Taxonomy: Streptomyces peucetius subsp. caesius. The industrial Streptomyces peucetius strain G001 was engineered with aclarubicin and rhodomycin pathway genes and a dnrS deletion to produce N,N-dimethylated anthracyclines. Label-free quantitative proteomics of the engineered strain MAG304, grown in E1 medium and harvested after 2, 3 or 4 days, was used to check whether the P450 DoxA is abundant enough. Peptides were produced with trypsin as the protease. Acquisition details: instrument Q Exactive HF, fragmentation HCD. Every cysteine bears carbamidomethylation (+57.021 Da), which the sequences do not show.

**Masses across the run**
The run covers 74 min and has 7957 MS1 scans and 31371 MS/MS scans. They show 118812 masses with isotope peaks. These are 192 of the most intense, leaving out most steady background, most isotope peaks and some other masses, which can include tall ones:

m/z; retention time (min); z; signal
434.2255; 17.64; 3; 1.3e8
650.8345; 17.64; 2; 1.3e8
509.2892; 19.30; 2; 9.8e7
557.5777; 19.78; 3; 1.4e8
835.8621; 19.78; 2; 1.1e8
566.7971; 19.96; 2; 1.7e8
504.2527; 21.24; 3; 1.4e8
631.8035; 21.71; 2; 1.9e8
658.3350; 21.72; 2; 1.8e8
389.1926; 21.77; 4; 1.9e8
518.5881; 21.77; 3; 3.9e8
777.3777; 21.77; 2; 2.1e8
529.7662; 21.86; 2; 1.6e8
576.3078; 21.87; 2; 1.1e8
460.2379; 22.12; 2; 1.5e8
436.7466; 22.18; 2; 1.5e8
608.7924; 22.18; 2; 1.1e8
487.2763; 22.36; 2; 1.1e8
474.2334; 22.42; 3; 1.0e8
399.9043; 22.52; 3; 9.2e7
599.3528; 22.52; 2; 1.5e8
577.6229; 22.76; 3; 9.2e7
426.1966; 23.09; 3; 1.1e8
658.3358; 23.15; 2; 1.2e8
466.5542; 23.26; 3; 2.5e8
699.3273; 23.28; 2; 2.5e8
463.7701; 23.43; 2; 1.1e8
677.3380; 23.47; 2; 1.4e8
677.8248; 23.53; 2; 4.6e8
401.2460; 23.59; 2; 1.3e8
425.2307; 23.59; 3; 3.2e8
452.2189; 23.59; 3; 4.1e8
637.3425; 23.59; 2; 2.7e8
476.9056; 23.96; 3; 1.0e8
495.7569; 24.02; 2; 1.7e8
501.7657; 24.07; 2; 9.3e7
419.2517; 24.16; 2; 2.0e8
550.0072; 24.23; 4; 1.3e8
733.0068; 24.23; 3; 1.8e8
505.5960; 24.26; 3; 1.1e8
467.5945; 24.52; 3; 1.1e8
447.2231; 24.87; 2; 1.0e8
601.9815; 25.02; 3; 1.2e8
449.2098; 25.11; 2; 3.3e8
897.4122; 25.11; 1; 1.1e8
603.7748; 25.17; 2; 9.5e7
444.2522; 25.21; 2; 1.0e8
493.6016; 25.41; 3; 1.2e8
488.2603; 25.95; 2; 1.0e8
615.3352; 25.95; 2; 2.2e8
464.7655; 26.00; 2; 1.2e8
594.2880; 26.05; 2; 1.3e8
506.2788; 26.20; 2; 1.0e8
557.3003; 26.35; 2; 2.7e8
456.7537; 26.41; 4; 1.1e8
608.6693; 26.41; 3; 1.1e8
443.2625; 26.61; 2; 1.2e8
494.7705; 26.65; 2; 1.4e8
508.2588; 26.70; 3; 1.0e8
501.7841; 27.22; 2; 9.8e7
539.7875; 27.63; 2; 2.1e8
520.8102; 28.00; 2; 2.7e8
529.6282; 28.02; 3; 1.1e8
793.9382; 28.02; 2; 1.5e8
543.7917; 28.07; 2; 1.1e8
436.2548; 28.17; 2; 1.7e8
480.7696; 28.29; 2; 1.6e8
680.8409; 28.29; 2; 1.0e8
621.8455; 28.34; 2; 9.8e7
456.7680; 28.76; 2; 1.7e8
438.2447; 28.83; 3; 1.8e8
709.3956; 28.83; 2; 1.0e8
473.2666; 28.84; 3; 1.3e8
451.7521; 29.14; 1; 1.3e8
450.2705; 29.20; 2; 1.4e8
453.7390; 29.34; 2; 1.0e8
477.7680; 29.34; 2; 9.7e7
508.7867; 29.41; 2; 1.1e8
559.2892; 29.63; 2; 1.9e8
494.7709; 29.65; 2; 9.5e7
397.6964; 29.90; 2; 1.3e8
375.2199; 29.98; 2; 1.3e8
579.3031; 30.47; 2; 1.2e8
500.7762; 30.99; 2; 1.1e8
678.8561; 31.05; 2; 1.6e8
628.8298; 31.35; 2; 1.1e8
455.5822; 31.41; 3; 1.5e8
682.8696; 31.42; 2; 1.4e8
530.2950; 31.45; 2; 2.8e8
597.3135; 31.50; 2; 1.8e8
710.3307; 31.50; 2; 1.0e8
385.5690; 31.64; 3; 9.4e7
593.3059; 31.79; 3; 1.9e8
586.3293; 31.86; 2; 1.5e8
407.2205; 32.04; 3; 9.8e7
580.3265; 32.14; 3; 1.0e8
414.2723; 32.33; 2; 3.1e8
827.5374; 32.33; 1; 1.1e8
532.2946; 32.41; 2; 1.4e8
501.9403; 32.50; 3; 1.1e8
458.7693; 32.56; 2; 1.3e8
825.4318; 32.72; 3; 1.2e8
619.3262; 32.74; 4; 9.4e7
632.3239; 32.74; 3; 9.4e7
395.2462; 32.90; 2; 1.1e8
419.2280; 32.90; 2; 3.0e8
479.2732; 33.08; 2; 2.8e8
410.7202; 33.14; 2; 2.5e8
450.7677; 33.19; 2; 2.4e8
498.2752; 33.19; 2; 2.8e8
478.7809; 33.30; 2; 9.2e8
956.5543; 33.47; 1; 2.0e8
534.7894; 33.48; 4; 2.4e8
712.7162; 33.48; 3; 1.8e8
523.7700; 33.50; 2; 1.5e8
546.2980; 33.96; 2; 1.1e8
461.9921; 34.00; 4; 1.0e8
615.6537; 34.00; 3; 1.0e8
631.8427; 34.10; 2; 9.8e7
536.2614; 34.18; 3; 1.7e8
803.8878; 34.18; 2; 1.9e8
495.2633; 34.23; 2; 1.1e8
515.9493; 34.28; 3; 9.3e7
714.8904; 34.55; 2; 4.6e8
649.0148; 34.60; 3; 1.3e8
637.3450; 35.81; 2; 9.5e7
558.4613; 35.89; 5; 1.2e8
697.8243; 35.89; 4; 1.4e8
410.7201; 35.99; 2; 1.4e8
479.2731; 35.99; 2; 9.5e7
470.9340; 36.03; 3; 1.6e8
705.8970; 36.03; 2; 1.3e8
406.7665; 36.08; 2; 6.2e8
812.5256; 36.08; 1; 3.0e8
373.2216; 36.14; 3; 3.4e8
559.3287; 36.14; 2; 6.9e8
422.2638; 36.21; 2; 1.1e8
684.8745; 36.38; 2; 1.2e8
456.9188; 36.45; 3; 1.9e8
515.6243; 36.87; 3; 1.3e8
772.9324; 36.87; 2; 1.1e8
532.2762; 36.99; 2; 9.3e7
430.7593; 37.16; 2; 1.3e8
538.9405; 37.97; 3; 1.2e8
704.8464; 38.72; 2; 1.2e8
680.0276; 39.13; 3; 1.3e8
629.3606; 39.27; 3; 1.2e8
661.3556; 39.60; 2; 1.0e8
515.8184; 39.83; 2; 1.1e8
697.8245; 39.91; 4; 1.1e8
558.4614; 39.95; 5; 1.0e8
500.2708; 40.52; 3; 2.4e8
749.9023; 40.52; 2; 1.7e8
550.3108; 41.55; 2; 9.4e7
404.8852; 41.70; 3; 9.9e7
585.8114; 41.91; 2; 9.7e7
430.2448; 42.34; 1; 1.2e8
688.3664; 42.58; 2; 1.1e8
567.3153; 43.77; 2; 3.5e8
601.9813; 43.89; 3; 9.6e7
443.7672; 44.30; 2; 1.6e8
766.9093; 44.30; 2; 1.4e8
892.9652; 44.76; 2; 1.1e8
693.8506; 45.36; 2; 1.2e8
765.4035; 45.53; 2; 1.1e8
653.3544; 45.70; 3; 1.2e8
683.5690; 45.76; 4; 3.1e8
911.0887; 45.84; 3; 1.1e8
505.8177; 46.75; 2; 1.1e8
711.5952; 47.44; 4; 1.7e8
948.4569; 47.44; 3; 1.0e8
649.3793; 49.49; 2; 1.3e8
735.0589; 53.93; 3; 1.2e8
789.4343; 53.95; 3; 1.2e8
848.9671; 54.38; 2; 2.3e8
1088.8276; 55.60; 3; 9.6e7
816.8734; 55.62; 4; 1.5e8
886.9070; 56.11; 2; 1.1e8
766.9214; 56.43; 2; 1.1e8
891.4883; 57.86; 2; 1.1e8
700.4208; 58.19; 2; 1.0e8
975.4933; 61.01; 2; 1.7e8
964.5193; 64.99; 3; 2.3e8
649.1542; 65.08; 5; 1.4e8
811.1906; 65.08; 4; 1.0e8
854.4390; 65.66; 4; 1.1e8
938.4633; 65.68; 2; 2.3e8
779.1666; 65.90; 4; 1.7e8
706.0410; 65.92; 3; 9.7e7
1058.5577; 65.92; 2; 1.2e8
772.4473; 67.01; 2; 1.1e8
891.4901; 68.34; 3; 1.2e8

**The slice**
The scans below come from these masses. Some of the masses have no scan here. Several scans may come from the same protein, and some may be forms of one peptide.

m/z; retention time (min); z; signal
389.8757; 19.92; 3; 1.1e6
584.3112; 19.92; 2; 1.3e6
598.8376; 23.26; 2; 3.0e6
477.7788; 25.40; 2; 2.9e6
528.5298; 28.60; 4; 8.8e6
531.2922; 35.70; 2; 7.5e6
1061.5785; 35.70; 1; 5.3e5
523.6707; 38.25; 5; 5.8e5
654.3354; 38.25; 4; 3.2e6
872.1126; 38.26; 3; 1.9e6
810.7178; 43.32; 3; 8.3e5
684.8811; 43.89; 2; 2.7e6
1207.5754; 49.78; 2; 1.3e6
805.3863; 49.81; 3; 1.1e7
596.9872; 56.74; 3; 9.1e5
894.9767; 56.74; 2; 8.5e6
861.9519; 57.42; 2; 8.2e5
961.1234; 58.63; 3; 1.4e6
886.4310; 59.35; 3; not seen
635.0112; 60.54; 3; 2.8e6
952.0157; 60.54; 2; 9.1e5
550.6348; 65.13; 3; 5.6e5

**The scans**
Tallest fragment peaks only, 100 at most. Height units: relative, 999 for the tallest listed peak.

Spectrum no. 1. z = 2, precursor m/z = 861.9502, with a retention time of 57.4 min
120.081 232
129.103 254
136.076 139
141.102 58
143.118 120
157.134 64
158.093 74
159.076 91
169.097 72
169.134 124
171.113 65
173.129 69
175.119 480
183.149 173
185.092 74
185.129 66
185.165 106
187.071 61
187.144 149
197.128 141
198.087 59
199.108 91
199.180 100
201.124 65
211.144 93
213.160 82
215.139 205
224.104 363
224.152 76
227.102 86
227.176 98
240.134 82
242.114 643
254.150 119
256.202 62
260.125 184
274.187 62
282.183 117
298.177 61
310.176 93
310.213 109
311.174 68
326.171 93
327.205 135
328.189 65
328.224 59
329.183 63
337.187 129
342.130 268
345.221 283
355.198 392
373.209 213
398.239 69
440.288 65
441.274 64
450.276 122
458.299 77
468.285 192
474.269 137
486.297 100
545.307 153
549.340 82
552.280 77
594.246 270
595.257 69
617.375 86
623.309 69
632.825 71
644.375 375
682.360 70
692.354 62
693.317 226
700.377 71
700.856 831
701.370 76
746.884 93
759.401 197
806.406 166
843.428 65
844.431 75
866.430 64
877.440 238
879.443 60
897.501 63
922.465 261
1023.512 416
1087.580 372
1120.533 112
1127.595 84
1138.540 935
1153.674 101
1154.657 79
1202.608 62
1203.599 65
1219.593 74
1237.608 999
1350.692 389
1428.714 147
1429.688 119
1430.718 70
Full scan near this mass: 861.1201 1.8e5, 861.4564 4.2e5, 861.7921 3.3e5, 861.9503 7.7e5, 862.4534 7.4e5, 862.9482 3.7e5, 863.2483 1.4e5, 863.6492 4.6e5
What each peak is:
* 136.076 = immonium Y
* 143.118 = internal VA-CO
* 158.093 = y1-NH3
* 159.076 = b2
* 171.113 = internal VA
* 175.119 = y1
* 185.165 = internal LV-CO
* 187.144 = internal TL-CO
* 197.128 = internal TL-H2O
* 199.180 = internal LL-CO
* 213.160 = internal LV
* 215.139 = internal TL
* 227.176 = internal LL
* 242.114 = b3-H2O
* 260.125 = b3
* 274.187 = y2
* 310.213 = internal TLL-H2O
* 328.189 = internal LVD
* 328.224 = internal TLL
* 345.221 = y3
* 355.198 = b4-H2O
* 373.209 = b4
* 441.274 = internal LLVD
* 458.299 = a5
* 468.285 = b5-H2O
* 474.269 = y4
* 486.297 = b5
* 545.307 = y5
* 644.375 = y6
* 759.401 = y7
* 922.465 = y8
* 1023.512 = y9
* 1120.533 = y10-H2O
* 1138.540 = y10
* 1219.593 = y11-H2O
* 1237.608 = y11
* 1350.692 = y12
Best match: GTTLLVDTYDVAEAVR 0.99
Protein: Nicotinate phosphoribosyltransferase (OGH68_13230, A0ABY6I676)

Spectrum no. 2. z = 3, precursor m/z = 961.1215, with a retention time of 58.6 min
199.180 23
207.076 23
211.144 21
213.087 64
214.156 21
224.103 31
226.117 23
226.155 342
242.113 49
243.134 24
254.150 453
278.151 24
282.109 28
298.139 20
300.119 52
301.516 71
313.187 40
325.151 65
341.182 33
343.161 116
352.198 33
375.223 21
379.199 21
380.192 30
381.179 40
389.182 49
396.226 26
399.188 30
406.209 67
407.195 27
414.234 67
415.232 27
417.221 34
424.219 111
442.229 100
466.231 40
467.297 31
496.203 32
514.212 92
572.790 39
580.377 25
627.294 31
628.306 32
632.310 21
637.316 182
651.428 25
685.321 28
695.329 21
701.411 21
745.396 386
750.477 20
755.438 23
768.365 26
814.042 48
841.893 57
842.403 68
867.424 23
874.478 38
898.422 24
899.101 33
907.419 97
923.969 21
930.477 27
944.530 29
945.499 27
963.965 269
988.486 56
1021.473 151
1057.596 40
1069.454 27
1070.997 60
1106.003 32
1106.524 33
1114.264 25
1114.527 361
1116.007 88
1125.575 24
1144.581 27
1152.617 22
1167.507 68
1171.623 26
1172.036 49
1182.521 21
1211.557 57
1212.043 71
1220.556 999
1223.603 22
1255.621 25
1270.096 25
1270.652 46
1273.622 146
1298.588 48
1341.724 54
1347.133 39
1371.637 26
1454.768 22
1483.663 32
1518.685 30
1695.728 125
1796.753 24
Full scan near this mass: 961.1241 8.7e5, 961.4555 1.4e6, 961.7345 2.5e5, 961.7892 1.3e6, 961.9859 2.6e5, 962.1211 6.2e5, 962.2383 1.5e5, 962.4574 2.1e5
What each peak is:
* 213.087 = internal PD
* 224.103 = internal SPG-H2O
* 242.113 = internal SPG
* 254.150 = internal PGV
* 282.109 = internal PDS-H2O
* 300.119 = internal PDS
* 325.151 = b4-H2O
* 341.182 = internal SPGV
* 343.161 = b4
* 399.188 = internal VPDS
* 414.234 = a5
* 417.221 = y4
* 424.219 = b5-H2O
* 442.229 = b5
* 466.231 = y9²⁺
* 514.212 = internal PDSVD
* 572.790 = y11²⁺
* 627.294 = internal PDSVDI
* 628.306 = y12-H2O²⁺
* 632.310 = y6
* 637.316 = y12²⁺
* 745.396 = y7
* 768.365 = y14²⁺
* 841.893 = y15²⁺
* 842.403 = y8-H2O
* 898.422 = y25³⁺
* 907.419 = y16²⁺
* 963.965 = y17²⁺
* 988.486 = y10
* 1021.473 = y18²⁺
* 1070.997 = y19²⁺
* 1106.003 = y20-NH3²⁺
* 1114.527 = y20²⁺
* 1144.581 = y11
* 1172.036 = y21²⁺
* 1211.557 = y22-H2O²⁺
* 1212.043 = y22-NH3²⁺
* 1220.556 = y22²⁺
* 1255.621 = y12-H2O
* 1270.096 = y23²⁺
* 1273.622 = y12
* 1347.133 = y25²⁺
* 1371.637 = y13-NH3
* 1518.685 = y14-NH3
Best match: TSPGVPDSVDIMFFDERGADLSQGGQR 0.99

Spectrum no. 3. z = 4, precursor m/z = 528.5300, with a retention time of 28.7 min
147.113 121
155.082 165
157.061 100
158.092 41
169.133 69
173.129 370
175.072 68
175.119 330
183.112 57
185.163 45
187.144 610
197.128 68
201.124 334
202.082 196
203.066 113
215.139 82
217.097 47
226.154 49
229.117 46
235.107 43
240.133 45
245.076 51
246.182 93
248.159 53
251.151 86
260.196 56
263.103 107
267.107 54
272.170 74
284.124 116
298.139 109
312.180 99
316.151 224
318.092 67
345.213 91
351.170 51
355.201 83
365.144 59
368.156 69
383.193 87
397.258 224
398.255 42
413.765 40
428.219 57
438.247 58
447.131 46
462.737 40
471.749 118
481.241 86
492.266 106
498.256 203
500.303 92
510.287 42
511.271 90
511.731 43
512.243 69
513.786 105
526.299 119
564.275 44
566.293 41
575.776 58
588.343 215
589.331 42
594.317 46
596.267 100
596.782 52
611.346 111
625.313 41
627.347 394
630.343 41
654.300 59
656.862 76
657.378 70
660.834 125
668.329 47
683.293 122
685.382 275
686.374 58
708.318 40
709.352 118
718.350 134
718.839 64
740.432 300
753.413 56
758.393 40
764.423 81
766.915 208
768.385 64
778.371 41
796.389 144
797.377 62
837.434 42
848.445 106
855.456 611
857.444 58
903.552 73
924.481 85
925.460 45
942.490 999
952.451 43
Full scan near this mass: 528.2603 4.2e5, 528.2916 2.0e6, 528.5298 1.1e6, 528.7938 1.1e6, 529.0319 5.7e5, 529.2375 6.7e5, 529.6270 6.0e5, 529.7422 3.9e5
What each peak is: nothing assigned
Best match: unassigned
Part of the spectrum fits: ISDLTEHLK (2+), giving y1 147.113, b2 201.124, y2 260.196, b3 316.151, y3 397.258, y4 526.299, y5 627.347, y6 740.432, y7 855.456, y8 942.490

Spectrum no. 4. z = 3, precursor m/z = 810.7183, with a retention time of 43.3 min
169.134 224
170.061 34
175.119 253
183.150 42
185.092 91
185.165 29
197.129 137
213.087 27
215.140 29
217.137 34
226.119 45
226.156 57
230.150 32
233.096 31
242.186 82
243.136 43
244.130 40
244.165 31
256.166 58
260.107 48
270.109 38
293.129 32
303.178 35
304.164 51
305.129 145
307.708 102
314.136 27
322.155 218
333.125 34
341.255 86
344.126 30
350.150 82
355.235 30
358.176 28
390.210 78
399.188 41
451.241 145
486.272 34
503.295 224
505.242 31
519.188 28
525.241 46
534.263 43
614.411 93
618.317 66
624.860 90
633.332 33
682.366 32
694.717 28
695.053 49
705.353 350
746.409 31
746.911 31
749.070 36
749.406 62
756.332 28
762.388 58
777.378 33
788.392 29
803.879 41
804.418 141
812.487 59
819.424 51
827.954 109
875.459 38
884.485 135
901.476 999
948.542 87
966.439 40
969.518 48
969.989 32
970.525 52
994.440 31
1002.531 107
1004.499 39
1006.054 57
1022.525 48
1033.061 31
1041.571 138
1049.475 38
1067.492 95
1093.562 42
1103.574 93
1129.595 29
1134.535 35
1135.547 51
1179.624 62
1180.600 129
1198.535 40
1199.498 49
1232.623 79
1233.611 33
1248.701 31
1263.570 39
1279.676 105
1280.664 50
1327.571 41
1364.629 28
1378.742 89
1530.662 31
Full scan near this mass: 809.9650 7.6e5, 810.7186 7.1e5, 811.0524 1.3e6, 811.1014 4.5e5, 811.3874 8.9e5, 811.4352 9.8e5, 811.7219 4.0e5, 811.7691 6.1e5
What each peak is:
* 175.119 = y1
* 226.156 = b2
* 303.178 = y3
* 358.176 = internal PPY
* 390.210 = y4
* 399.188 = internal P[Oxidation]VAD
* 451.241 = y9²⁺
* 486.272 = b4
* 503.295 = y5
* 505.242 = internal PPYF
* 525.241 = b9-H2O²⁺
* 618.317 = y6
* 633.332 = b5
* 756.332 = b13-H2O²⁺
* 762.388 = b6
* 901.476 = y9
* 966.439 = b8
* 1002.531 = y10
* 1049.475 = b9-H2O
* 1067.492 = b9
* 1103.574 = y11
* 1134.535 = b10-CH4SO
* 1198.535 = b10
* 1232.623 = y12
* 1263.570 = b11-CH4SO
* 1327.571 = b11
* 1364.629 = b12-CH4SO
Best match: KPPYFEGM[Oxidation]TMETTP[Oxidation]VADISGAR 0.99

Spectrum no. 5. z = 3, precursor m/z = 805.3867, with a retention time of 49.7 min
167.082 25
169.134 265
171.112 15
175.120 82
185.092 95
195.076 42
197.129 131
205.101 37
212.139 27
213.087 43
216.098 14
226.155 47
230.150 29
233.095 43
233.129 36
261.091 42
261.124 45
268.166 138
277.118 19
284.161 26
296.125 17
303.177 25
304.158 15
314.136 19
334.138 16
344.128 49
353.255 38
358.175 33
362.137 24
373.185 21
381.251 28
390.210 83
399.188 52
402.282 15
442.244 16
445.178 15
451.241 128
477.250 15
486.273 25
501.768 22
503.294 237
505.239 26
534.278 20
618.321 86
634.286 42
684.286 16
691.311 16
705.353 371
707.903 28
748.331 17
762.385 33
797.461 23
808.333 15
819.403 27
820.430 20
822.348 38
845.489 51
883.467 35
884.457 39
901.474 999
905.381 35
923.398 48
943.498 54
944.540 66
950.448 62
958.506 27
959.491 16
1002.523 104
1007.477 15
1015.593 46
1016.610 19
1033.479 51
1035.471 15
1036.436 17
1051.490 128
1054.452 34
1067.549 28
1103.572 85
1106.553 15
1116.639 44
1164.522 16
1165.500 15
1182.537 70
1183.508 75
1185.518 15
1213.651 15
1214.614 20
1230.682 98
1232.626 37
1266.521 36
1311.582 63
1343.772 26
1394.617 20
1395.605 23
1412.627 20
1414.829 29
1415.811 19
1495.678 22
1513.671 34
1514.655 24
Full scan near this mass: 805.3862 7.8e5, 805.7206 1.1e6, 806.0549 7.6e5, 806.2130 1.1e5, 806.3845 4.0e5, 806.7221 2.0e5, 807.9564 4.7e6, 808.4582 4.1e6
Relative to scan 4, the neutral mass is about 15.99 Da lighter. Shared peaks include that scan's y4, y5, y6, y9, y9²⁺, y10, y11 and y12. Moved by the same mass: scan 4's b8 to 950.448, b9 to 1051.490, b10 to 1182.537, b11 to 1311.582.
What each peak is:
* 171.112 = internal VA
* 175.120 = y1
* 205.101 = internal MT-CO
* 216.098 = internal SGA
* 226.155 = b2
* 233.095 = internal MT
* 233.129 = internal PY-CO
* 261.091 = internal ME
* 261.124 = internal PY
* 277.118 = internal FE
* 284.161 = internal P[Oxidation]VA
* 303.177 = y3
* 334.138 = internal FEG
* 344.128 = internal TME-H2O
* 358.175 = internal PPY
* 362.137 = internal TME
* 373.185 = y4-NH3
* 390.210 = y4
* 399.188 = internal P[Oxidation]VAD
* 451.241 = y9²⁺
* 486.273 = b4
* 501.768 = y10²⁺
* 503.294 = y5
* 618.321 = y6
* 634.286 = internal PPYFE
* 691.311 = internal PPYFEG
* 748.331 = b13-H2O²⁺
* 762.385 = b6
* 819.403 = b7
* 883.467 = y9-H2O
* 884.457 = y9-NH3
* 901.474 = y9
* 950.448 = b8
* 1002.523 = y10
* 1033.479 = b9-H2O
* 1051.490 = b9
* 1103.572 = y11
* 1164.522 = b10-H2O
* 1165.500 = b10-NH3
* 1182.537 = b10
* 1214.614 = y12-H2O
* 1232.626 = y12
* 1311.582 = b11
* 1394.617 = b12-H2O
* 1395.605 = b12-NH3
* 1412.627 = b12
* 1495.678 = b13-H2O
* 1513.671 = b13
Best match: KPPYFEGMTMETTP[Oxidation]VADISGAR 0.99

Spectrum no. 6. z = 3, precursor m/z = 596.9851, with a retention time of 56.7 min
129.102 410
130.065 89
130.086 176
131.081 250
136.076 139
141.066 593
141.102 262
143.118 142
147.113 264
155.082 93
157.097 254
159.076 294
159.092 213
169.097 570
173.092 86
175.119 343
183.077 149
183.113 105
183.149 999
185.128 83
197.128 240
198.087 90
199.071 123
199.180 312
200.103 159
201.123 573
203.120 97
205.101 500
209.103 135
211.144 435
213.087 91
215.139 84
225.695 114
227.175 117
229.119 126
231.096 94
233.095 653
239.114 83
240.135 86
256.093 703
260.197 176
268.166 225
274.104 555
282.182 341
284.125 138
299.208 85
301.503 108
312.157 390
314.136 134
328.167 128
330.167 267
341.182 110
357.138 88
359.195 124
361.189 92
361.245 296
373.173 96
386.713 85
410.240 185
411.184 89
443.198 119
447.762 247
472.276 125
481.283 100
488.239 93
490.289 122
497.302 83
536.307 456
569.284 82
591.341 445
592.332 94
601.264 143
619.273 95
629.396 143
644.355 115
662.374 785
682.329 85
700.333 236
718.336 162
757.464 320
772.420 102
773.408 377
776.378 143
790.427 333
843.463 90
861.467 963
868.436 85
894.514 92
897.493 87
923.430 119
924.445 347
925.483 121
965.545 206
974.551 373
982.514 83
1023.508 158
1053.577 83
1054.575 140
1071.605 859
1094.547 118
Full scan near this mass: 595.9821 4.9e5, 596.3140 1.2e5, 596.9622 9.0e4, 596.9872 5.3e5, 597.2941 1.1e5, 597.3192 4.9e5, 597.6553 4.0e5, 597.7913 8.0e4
What each peak is:
* 129.102 = y1-H2O
* 130.086 = y1-NH3
* 131.081 = a2
* 141.066 = b2-H2O
* 147.113 = y1
* 155.082 = internal AT-H2O
* 159.076 = b2
* 173.092 = internal AT
* 183.149 = internal PL-CO
* 185.128 = internal LA
* 197.128 = internal VP
* 200.103 = internal AQ
* 201.123 = internal DI-CO
* 205.101 = internal TM-CO
* 211.144 = internal PL
* 213.087 = internal TE-H2O
* 215.139 = internal IT
* 229.119 = internal DI
* 231.096 = internal TE
* 233.095 = internal TM
* 256.093 = b3-H2O
* 260.197 = y2
* 274.104 = b3
* 282.182 = internal PLA
* 312.157 = internal TDI-H2O
* 328.167 = internal MVP
* 330.167 = internal TDI
* 361.245 = y3
* 386.713 = y7-H2O²⁺
* 410.240 = internal PLAQ
* 472.276 = y4-H2O
* 488.239 = b5
* 490.289 = y4
* 536.307 = y10²⁺
* 591.341 = y5
* 601.264 = b6-H2O
* 619.273 = b6
* 644.355 = y6-H2O
* 662.374 = y6
* 700.333 = b7-H2O
* 718.336 = b7
* 772.420 = y7-H2O
* 773.408 = y7-NH3
* 790.427 = y7
* 843.463 = y8-H2O
* 861.467 = y8
* 974.551 = y9
* 1054.575 = y10-NH3
* 1071.605 = y10
Best match: GTDITMVPLAQATETLK 0.99

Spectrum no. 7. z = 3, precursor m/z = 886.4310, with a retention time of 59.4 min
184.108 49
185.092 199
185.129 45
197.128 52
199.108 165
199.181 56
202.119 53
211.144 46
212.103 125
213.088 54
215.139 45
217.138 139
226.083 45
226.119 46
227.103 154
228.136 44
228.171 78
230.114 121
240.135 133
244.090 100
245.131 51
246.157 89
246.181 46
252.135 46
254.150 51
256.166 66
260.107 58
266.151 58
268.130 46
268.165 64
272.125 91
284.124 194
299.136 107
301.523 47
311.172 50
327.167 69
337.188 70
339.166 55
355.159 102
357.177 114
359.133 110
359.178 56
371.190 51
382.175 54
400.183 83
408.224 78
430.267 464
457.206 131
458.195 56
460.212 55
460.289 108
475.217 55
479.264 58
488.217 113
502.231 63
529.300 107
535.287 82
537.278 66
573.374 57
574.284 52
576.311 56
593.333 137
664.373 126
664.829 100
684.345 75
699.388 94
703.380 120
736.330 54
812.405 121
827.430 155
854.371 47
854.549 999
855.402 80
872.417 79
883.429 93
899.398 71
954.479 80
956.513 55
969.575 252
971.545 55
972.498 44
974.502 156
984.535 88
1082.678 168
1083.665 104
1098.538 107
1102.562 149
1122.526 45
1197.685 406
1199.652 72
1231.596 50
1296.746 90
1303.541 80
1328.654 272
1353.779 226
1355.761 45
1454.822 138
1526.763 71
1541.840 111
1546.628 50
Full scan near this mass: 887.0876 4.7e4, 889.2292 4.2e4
What each peak is:
* 217.138 = a2
* 228.171 = y2-H2O
* 245.131 = b2
* 246.181 = y2
* 256.166 = internal GVV
* 272.125 = internal DGV
* 284.124 = internal PEG
* 339.166 = internal LNE-H2O
* 355.159 = internal PEGA
* 357.177 = internal LNE
* 359.178 = b3
* 371.190 = internal DGVV
* 382.175 = internal AFY
* 430.267 = y4
* 488.217 = b4
* 502.231 = internal PEGAF
* 576.311 = y5-NH3
* 593.333 = y5
* 664.373 = y6
* 664.829 = y12²⁺
* 827.430 = y7
* 855.402 = b8-NH3
* 872.417 = b8
* 954.479 = b9-NH3
* 974.502 = y8
* 1102.562 = y10
* 1231.596 = y11
* 1328.654 = y12
* 1526.763 = y14
Best match: MLNEIDGVVCPTPEGAFYAYPSVK 0.99

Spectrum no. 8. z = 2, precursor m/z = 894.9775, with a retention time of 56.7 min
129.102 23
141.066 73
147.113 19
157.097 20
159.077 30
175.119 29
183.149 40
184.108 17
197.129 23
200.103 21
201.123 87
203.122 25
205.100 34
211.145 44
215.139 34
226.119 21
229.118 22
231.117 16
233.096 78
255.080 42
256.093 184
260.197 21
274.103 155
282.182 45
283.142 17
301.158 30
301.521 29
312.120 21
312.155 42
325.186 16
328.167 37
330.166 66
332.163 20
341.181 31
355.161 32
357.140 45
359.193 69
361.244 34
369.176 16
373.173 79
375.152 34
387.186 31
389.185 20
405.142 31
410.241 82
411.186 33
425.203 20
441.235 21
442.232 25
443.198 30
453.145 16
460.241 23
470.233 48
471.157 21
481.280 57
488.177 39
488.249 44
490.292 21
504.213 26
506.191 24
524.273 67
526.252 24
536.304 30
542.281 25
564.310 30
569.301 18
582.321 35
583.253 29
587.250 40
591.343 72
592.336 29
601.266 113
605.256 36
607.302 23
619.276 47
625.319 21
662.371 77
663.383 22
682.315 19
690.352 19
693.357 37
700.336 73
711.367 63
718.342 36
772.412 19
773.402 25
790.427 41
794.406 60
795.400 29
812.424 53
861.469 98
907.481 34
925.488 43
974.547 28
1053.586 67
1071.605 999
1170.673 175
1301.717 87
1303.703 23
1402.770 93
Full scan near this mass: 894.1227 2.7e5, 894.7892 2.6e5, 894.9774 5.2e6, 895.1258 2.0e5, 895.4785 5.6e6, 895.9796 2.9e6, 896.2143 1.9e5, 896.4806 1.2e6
Same neutral mass as scan 6, in a different charge state and at about the same time. Recurring here: scan 6's y4, y5, y6, y7, y8, y9, y10 and y10²⁺.
What each peak is:
* 129.102 = y1-H2O
* 141.066 = b2-H2O
* 147.113 = y1
* 159.077 = b2
* 183.149 = internal PL-CO
* 197.129 = internal VP
* 200.103 = internal AQ
* 201.123 = internal DI-CO
* 203.122 = internal MV-CO
* 205.100 = internal TM-CO
* 211.145 = internal PL
* 215.139 = internal IT
* 229.118 = internal DI
* 231.117 = internal MV
* 233.096 = internal TM
* 256.093 = b3-H2O
* 260.197 = y2
* 274.103 = b3
* 282.182 = internal PLA
* 312.155 = internal TDI-H2O
* 328.167 = internal MVP
* 330.166 = internal TDI
* 332.163 = internal TMV
* 359.193 = a4
* 361.244 = y3
* 369.176 = b4-H2O
* 387.186 = b4
* 410.241 = internal PLAQ
* 481.280 = internal PLAQA
* 490.292 = y4
* 536.304 = y10²⁺
* 582.321 = internal PLAQAT
* 591.343 = y5
* 601.266 = b6-H2O
* 619.276 = b6
* 662.371 = y6
* 690.352 = a7
* 700.336 = b7-H2O
* 718.342 = b7
* 772.412 = y7-H2O
* 773.402 = y7-NH3
* 790.427 = y7
* 861.469 = y8
* 974.547 = y9
* 1053.586 = y10-H2O
* 1071.605 = y10
* 1170.673 = y11
* 1301.717 = y12
* 1402.770 = y13
Best match: GTDITMVPLAQATETLK 0.99

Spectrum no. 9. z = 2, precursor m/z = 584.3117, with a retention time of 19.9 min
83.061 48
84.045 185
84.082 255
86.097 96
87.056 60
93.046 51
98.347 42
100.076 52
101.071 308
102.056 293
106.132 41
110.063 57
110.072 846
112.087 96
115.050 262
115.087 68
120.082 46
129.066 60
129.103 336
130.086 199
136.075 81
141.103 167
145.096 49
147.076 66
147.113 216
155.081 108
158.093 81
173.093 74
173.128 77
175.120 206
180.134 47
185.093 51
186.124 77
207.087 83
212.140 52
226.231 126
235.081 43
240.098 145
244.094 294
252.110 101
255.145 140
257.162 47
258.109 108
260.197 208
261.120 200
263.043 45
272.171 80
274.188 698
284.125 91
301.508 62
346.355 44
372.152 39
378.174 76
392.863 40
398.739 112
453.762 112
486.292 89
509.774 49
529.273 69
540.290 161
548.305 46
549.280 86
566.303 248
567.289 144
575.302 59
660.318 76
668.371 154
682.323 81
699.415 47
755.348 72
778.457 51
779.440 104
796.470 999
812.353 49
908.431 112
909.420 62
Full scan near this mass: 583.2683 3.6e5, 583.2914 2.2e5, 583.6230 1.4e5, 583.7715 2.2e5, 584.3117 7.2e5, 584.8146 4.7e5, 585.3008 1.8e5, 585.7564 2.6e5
What each peak is:
* 84.045 = immonium E-H2O
* 84.082 = immonium K-NH3
* 86.097 = immonium L/I
* 87.056 = a2
* 101.071 = immonium Q
* 102.056 = immonium E
* 112.087 = immonium R-NH3
* 115.050 = b2
* 129.103 = y1-H2O
* 130.086 = y1-NH3
* 147.113 = y1
* 244.094 = b3
* 260.197 = y2
* 372.152 = b4
* 398.739 = y7²⁺
* 453.762 = y8-H2O²⁺
* 486.292 = y4
* 575.302 = prec-H2O²⁺
* 682.323 = b7
* 699.415 = y6
* 778.457 = y7-H2O
* 779.440 = y7-NH3
* 796.470 = y7
* 908.431 = b9
Best match: GGEQPGRPELK 0.99
Protein: MaoC family dehydratase (OGH68_31130, A0ABY6IHU3)

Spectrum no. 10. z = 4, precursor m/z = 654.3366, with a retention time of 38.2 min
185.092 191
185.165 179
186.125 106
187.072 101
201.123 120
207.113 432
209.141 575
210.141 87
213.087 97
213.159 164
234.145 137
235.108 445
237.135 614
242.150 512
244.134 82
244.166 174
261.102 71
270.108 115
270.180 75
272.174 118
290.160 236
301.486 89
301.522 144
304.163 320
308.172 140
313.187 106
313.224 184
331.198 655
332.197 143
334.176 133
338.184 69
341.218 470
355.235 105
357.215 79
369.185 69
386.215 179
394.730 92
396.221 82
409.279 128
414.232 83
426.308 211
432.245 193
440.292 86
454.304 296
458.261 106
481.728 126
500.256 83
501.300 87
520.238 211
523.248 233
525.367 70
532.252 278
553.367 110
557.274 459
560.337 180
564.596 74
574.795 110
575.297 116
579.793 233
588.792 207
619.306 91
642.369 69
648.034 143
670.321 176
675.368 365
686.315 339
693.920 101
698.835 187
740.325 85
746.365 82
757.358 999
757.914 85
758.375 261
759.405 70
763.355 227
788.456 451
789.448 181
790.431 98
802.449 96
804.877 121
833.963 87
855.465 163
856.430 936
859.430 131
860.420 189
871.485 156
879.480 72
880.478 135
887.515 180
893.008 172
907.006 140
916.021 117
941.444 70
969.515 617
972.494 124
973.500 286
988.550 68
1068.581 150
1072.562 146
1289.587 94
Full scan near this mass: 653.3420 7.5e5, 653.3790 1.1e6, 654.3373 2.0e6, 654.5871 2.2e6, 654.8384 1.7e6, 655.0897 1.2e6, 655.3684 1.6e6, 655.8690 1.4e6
What each peak is:
* 209.141 = a2
* 210.141 = a2 iso1
* 234.145 = y2
* 237.135 = b2
* 290.160 = b3-H2O
* 308.172 = b3
* 313.187 = y3-H2O
* 331.198 = y3
* 334.176 = internal IYG
* 338.184 = y6²⁺
* 357.215 = internal LDK
* 386.215 = y7-NH3²⁺
* 394.730 = y7²⁺
* 414.232 = y4-H2O
* 432.245 = y4
* 458.261 = internal LDKT
* 481.728 = b9²⁺
* 523.248 = b10-H2O²⁺
* 532.252 = b10²⁺
* 560.337 = y5
* 579.793 = b11-H2O²⁺
* 588.792 = b11²⁺
* 670.321 = b12²⁺
* 675.368 = y6
* 698.835 = b13²⁺
* 763.355 = b14²⁺
* 788.456 = y7
* 804.877 = b15-H2O²⁺
* 887.515 = y8
* 972.494 = y18-H2O²⁺
Best match: HVAPTFHGDTIYGETTVLDKTPSK 0.99
Protein: MaoC family dehydratase (OGH68_31130, A0ABY6IHU3)

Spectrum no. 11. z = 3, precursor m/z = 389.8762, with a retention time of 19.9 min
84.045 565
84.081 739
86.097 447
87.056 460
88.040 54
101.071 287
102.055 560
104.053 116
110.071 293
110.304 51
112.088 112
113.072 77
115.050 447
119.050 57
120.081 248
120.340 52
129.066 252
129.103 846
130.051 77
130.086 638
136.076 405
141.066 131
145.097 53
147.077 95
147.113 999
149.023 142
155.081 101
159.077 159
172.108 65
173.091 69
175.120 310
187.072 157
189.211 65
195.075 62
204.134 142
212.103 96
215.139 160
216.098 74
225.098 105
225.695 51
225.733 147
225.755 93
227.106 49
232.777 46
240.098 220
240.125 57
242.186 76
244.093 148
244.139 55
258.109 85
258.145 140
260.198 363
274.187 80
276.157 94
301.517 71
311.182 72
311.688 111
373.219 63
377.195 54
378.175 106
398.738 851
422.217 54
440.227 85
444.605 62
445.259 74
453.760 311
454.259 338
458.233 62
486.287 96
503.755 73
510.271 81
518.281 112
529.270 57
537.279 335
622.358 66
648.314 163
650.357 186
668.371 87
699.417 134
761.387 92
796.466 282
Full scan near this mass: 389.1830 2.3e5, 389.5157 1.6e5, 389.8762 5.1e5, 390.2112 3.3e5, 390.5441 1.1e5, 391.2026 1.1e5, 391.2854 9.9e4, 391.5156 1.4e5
The same neutral mass as scan 9, in a different charge state and at about the same time. The peaks in common include that scan's b2, b3, y1, y2, y6, y7 and y7²⁺.
What each peak is:
* 84.045 = immonium E-H2O
* 84.081 = immonium K-NH3
* 86.097 = immonium L/I
* 87.056 = a2
* 101.071 = immonium Q
* 102.055 = immonium E
* 112.088 = immonium R-NH3
* 115.050 = b2
* 129.103 = y1-H2O
* 130.086 = y1-NH3
* 147.113 = y1
* 216.098 = a3
* 242.186 = y2-H2O
* 244.093 = b3
* 260.198 = y2
* 311.182 = internal PGR
* 398.738 = y7²⁺
* 440.227 = internal GRPE
* 453.760 = y8-H2O²⁺
* 454.259 = y8-NH3²⁺
* 518.281 = y9-H2O²⁺
* 537.279 = internal PGRPE
* 699.417 = y6
* 796.466 = y7
Best match: GGEQPGRPELK 0.99
Protein: MaoC family dehydratase (OGH68_31130, A0ABY6IHU3)

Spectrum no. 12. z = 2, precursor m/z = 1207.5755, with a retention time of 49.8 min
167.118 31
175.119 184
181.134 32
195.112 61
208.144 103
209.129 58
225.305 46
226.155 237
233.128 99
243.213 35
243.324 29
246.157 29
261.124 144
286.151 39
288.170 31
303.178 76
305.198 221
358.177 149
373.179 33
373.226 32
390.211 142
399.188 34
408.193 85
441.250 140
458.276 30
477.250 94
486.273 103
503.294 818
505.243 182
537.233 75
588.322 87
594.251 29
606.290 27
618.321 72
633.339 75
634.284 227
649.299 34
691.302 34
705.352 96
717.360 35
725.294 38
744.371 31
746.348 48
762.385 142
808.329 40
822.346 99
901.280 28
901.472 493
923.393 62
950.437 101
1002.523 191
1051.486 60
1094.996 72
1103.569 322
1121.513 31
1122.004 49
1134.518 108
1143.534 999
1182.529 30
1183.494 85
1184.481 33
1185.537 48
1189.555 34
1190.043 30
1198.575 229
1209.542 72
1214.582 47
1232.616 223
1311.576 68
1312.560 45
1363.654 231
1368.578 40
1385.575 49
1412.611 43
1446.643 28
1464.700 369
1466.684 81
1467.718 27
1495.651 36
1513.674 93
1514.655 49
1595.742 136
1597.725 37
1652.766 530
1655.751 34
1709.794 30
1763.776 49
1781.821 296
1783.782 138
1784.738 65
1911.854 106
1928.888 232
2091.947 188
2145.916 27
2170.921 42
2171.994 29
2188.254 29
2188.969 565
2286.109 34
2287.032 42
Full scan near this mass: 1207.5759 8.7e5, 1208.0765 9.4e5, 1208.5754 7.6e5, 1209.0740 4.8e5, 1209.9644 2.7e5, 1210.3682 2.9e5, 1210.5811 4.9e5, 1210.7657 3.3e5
Same neutral mass as scan 5, at another charge and at about the same time. Recurring here: that scan's y3, y4, y5, y6, y9, y10, y11 and y12.
What each peak is:
* 167.118 = internal PP-CO
* 175.119 = y1
* 195.112 = internal PP
* 208.144 = b2-H2O
* 209.129 = b2-NH3
* 226.155 = b2
* 233.128 = internal PY-CO
* 246.157 = y2
* 261.124 = internal PY
* 286.151 = y3-NH3
* 303.178 = y3
* 305.198 = b3-H2O
* 358.177 = internal PPY
* 373.179 = y4-NH3
* 390.211 = y4
* 399.188 = internal P[Oxidation]VAD
* 408.193 = internal PYF
* 458.276 = a4
* 486.273 = b4
* 503.294 = y5
* 505.243 = internal PPYF
* 537.233 = internal PYFE
* 618.321 = y6
* 633.339 = b5
* 634.284 = internal PPYFE
* 725.294 = internal PYFEGM
* 744.371 = b6-H2O
* 762.385 = b6
* 901.472 = y9
* 950.437 = b8
* 1002.523 = y10
* 1051.486 = b9
* 1094.996 = y20²⁺
* 1103.569 = y11
* 1134.518 = y21-H2O²⁺
* 1143.534 = y21²⁺
* 1182.529 = b10
* 1198.575 = prec-H2O²⁺
* 1232.616 = y12
* 1311.576 = b11
* 1363.654 = y13
* 1412.611 = b12
* 1464.700 = y14
* 1495.651 = b13-H2O
* 1513.674 = b13
* 1595.742 = y15
* 1652.766 = y16
* 1763.776 = y17-H2O
* 1781.821 = y17
* 1911.854 = b17
* 1928.888 = y18
* 2091.947 = y19
* 2188.969 = y20
Best match: KPPYFEGMTMETTP[Oxidation]VADISGAR 0.99

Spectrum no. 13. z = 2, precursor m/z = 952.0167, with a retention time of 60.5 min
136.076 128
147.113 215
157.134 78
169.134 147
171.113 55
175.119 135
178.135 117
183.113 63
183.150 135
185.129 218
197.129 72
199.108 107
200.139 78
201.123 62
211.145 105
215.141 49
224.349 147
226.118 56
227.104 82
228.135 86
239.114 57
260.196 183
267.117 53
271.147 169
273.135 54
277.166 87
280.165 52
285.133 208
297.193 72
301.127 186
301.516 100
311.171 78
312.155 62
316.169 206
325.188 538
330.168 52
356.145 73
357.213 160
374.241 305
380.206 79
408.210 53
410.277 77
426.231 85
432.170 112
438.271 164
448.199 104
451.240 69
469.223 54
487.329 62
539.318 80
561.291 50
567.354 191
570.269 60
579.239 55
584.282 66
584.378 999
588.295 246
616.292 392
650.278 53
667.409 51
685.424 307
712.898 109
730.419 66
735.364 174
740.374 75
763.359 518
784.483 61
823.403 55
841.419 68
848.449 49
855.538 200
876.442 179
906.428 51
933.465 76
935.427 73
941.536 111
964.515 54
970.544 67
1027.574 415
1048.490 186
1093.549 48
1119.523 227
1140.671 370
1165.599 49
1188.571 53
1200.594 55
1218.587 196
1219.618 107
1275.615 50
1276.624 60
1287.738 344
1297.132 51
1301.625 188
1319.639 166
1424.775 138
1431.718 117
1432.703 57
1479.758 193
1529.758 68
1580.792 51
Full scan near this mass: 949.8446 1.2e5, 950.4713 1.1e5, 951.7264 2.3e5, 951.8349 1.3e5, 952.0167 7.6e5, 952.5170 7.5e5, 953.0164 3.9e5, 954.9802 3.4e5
What each peak is:
* 136.076 = immonium Y
* 147.113 = y1
* 157.134 = a2
* 171.113 = internal LG
* 183.113 = internal VT-H2O
* 183.150 = internal PL-CO
* 185.129 = b2
* 199.108 = internal TP
* 200.139 = internal LN-CO
* 201.123 = internal VT
* 211.145 = internal PL
* 228.135 = internal LN
* 260.196 = y2
* 273.135 = internal YH-CO
* 285.133 = internal HF
* 301.127 = internal YH
* 316.169 = b3
* 325.188 = internal PLN
* 357.213 = y3-NH3
* 374.241 = y3
* 432.170 = internal MYH
* 438.271 = internal PLNL
* 448.199 = internal YHF
* 487.329 = y4
* 567.354 = y5-NH3
* 579.239 = internal MYHF
* 584.378 = y5
* 588.295 = a5
* 616.292 = b5
* 667.409 = y6-H2O
* 685.424 = y6
* 712.898 = y13²⁺
* 735.364 = a6
* 763.359 = b6
* 784.483 = y7
* 848.449 = a7
* 855.538 = y8
* 876.442 = b7
* 933.465 = b8
* 970.544 = y9
* 1027.574 = y10
* 1048.490 = b9
* 1119.523 = b10
* 1140.671 = y11
* 1200.594 = b11-H2O
* 1218.587 = b11
* 1287.738 = y12
* 1301.625 = b12-H2O
* 1319.639 = b12
* 1424.775 = y13
* 1529.758 = b14
Best match: IAMYHFLGDAVTPLNLK 0.99

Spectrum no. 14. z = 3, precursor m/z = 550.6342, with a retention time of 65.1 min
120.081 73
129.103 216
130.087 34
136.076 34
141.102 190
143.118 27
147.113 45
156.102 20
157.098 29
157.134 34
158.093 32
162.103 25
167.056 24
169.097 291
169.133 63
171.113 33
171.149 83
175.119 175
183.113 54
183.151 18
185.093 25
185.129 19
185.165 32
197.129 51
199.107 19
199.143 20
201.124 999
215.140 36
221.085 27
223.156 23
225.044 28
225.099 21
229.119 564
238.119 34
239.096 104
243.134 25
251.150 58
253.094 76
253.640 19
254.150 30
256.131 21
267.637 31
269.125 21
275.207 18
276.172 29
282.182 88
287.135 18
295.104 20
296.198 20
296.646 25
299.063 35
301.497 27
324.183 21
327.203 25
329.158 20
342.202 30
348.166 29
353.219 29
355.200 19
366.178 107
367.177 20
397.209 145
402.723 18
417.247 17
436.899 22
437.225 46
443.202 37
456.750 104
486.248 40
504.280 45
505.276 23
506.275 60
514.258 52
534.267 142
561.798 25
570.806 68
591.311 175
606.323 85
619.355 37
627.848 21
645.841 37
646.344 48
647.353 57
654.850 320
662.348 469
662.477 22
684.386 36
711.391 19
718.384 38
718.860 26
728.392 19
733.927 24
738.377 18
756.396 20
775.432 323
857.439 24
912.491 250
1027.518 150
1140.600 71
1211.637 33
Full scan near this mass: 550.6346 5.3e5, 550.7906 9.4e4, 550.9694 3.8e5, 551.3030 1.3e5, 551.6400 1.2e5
What each peak is:
* 141.102 = internal PA-CO
* 157.134 = internal AL-CO
* 158.093 = y1-NH3
* 169.097 = internal PA
* 175.119 = y1
* 185.129 = internal AL
* 201.124 = a2
* 215.140 = internal LE-CO
* 223.156 = internal HL-CO
* 225.099 = internal DH-CO
* 229.119 = b2
* 243.134 = internal LE
* 251.150 = internal HL
* 253.094 = internal DH
* 282.182 = internal IPA
* 287.135 = y2-NH3
* 342.202 = b3
* 366.178 = internal LDH
* 397.209 = internal PALD
* 417.247 = y3
* 436.899 = y12³⁺
* 456.750 = y8²⁺
* 504.280 = y4
* 514.258 = y9²⁺
* 534.267 = internal PALDH
* 561.798 = y10-H2O²⁺
* 570.806 = y10²⁺
* 591.311 = y5
* 606.323 = y11²⁺
* 645.841 = y12-H2O²⁺
* 646.344 = y12-H2O²⁺ iso1
* 647.353 = internal PALDHL
* 654.850 = y12²⁺
* 662.348 = y6
* 711.391 = y13²⁺
* 775.432 = y7
* 912.491 = y8
* 1027.518 = y9
* 1140.600 = y10
* 1211.637 = y11
Best match: DLIPALDHLASSLER 0.99

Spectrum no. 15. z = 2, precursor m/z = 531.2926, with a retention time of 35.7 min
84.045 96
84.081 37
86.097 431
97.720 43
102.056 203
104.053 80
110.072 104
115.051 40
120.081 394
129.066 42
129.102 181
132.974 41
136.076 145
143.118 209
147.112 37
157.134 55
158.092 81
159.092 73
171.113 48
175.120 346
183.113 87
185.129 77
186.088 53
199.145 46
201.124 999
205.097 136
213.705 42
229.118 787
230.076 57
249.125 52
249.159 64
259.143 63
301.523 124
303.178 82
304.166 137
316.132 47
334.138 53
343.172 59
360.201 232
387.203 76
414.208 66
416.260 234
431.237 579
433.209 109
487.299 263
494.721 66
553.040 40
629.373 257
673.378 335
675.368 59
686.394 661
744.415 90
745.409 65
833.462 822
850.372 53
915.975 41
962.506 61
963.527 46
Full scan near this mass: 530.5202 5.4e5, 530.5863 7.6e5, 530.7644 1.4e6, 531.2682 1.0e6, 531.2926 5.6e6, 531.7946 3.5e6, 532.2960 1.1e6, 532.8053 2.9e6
What each peak is:
* 84.045 = immonium E-H2O
* 102.056 = immonium E
* 120.081 = immonium F
* 129.066 = internal AG
* 143.118 = internal VA-CO
* 158.092 = y1-NH3
* 171.113 = internal VA
* 175.120 = y1
* 186.088 = internal GQ
* 199.145 = internal VV
* 201.124 = a2
* 205.097 = internal FG
* 229.118 = b2
* 303.178 = y2
* 304.166 = internal FGV
* 316.132 = internal EFG-H2O
* 334.138 = internal EFG
* 343.172 = y3-NH3
* 360.201 = y3
* 414.208 = y4-NH3
* 431.237 = y4
* 433.209 = b4
* 629.373 = y6
* 686.394 = y7
* 833.462 = y8
* 962.506 = y9
Best match: VEFGVVAGQR 0.99

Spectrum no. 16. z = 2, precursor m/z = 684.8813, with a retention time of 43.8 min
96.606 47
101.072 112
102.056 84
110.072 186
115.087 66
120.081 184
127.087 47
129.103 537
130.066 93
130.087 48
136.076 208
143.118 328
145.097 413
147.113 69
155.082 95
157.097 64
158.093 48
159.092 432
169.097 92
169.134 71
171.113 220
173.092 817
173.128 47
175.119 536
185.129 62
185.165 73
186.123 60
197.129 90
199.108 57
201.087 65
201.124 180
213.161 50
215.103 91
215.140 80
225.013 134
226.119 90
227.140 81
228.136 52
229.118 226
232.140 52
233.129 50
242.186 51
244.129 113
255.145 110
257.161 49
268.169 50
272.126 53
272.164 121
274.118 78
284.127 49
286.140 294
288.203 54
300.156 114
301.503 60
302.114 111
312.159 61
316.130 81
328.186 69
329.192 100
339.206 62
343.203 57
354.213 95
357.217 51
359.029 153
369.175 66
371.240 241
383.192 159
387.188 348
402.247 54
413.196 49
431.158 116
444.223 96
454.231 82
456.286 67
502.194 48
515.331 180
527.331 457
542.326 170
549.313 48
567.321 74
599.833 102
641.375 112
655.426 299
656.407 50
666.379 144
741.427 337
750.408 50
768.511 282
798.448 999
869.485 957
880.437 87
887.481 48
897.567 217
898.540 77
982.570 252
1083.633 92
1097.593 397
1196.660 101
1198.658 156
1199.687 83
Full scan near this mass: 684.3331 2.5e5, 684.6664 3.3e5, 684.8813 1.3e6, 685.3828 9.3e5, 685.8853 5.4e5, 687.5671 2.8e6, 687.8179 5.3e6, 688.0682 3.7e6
What each peak is:
* 102.056 = immonium E
* 145.097 = a2
* 155.082 = b2-H2O
* 158.093 = y1-NH3
* 173.092 = b2
* 175.119 = y1
* 226.119 = internal AGP
* 228.136 = internal GAV
* 257.161 = y2-NH3
* 272.164 = b3
* 284.127 = internal GPE
* 286.140 = internal AVD
* 300.156 = internal DIA
* 328.186 = internal VDI
* 339.206 = internal IAGP
* 369.175 = b4-H2O
* 387.188 = b4
* 402.247 = y4
* 515.331 = y5
* 741.427 = y7
* 798.448 = y8
* 869.485 = y9
* 982.570 = y10
* 1097.593 = y11
* 1196.660 = y12
Best match: TAVDIAGPELGAVR 0.99
Protein: Nicotinate phosphoribosyltransferase (OGH68_13230, A0ABY6I676)

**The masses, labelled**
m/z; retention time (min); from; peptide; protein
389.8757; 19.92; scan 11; GGEQPGRPELK; MaoC family dehydratase (A0ABY6IHU3)
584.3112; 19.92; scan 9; GGEQPGRPELK; MaoC family dehydratase (A0ABY6IHU3)
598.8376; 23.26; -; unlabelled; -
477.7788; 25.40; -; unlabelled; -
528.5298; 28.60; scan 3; unlabelled; -
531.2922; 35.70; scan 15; VEFGVVAGQR; -
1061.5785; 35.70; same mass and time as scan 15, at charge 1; VEFGVVAGQR; -
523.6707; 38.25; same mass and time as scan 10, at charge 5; HVAPTFHGDTIYGETTVLDKTPSK; MaoC family dehydratase (A0ABY6IHU3)
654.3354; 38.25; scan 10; HVAPTFHGDTIYGETTVLDKTPSK; MaoC family dehydratase (A0ABY6IHU3)
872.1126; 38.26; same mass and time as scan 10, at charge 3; HVAPTFHGDTIYGETTVLDKTPSK; MaoC family dehydratase (A0ABY6IHU3)
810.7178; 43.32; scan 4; KPPYFEGM[Oxidation]TMETTP[Oxidation]VADISGAR; -
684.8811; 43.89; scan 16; TAVDIAGPELGAVR; Nicotinate phosphoribosyltransferase (A0ABY6I676)
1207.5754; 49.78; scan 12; KPPYFEGMTMETTP[Oxidation]VADISGAR; -
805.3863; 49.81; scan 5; KPPYFEGMTMETTP[Oxidation]VADISGAR; -
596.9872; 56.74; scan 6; GTDITMVPLAQATETLK; -
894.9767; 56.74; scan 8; GTDITMVPLAQATETLK; -
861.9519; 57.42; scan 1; GTTLLVDTYDVAEAVR; Nicotinate phosphoribosyltransferase (A0ABY6I676)
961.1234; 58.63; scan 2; TSPGVPDSVDIMFFDERGADLSQGGQR; -
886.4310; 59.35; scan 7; MLNEIDGVVCPTPEGAFYAYPSVK; -
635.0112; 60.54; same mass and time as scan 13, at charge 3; IAMYHFLGDAVTPLNLK; -
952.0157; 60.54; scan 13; IAMYHFLGDAVTPLNLK; -
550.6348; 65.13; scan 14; DLIPALDHLASSLER; -

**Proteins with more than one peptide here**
- Scans 1 and 16: 2 peptides of Nicotinate phosphoribosyltransferase (OGH68_13230, A0ABY6I676). These scans cover residues 232-261 of its 442 residues.
- Scans 9, 10 and 11: 2 peptides of MaoC family dehydratase (OGH68_31130, A0ABY6IHU3). These scans cover residues 92-115 and 156-166 of its 170 residues.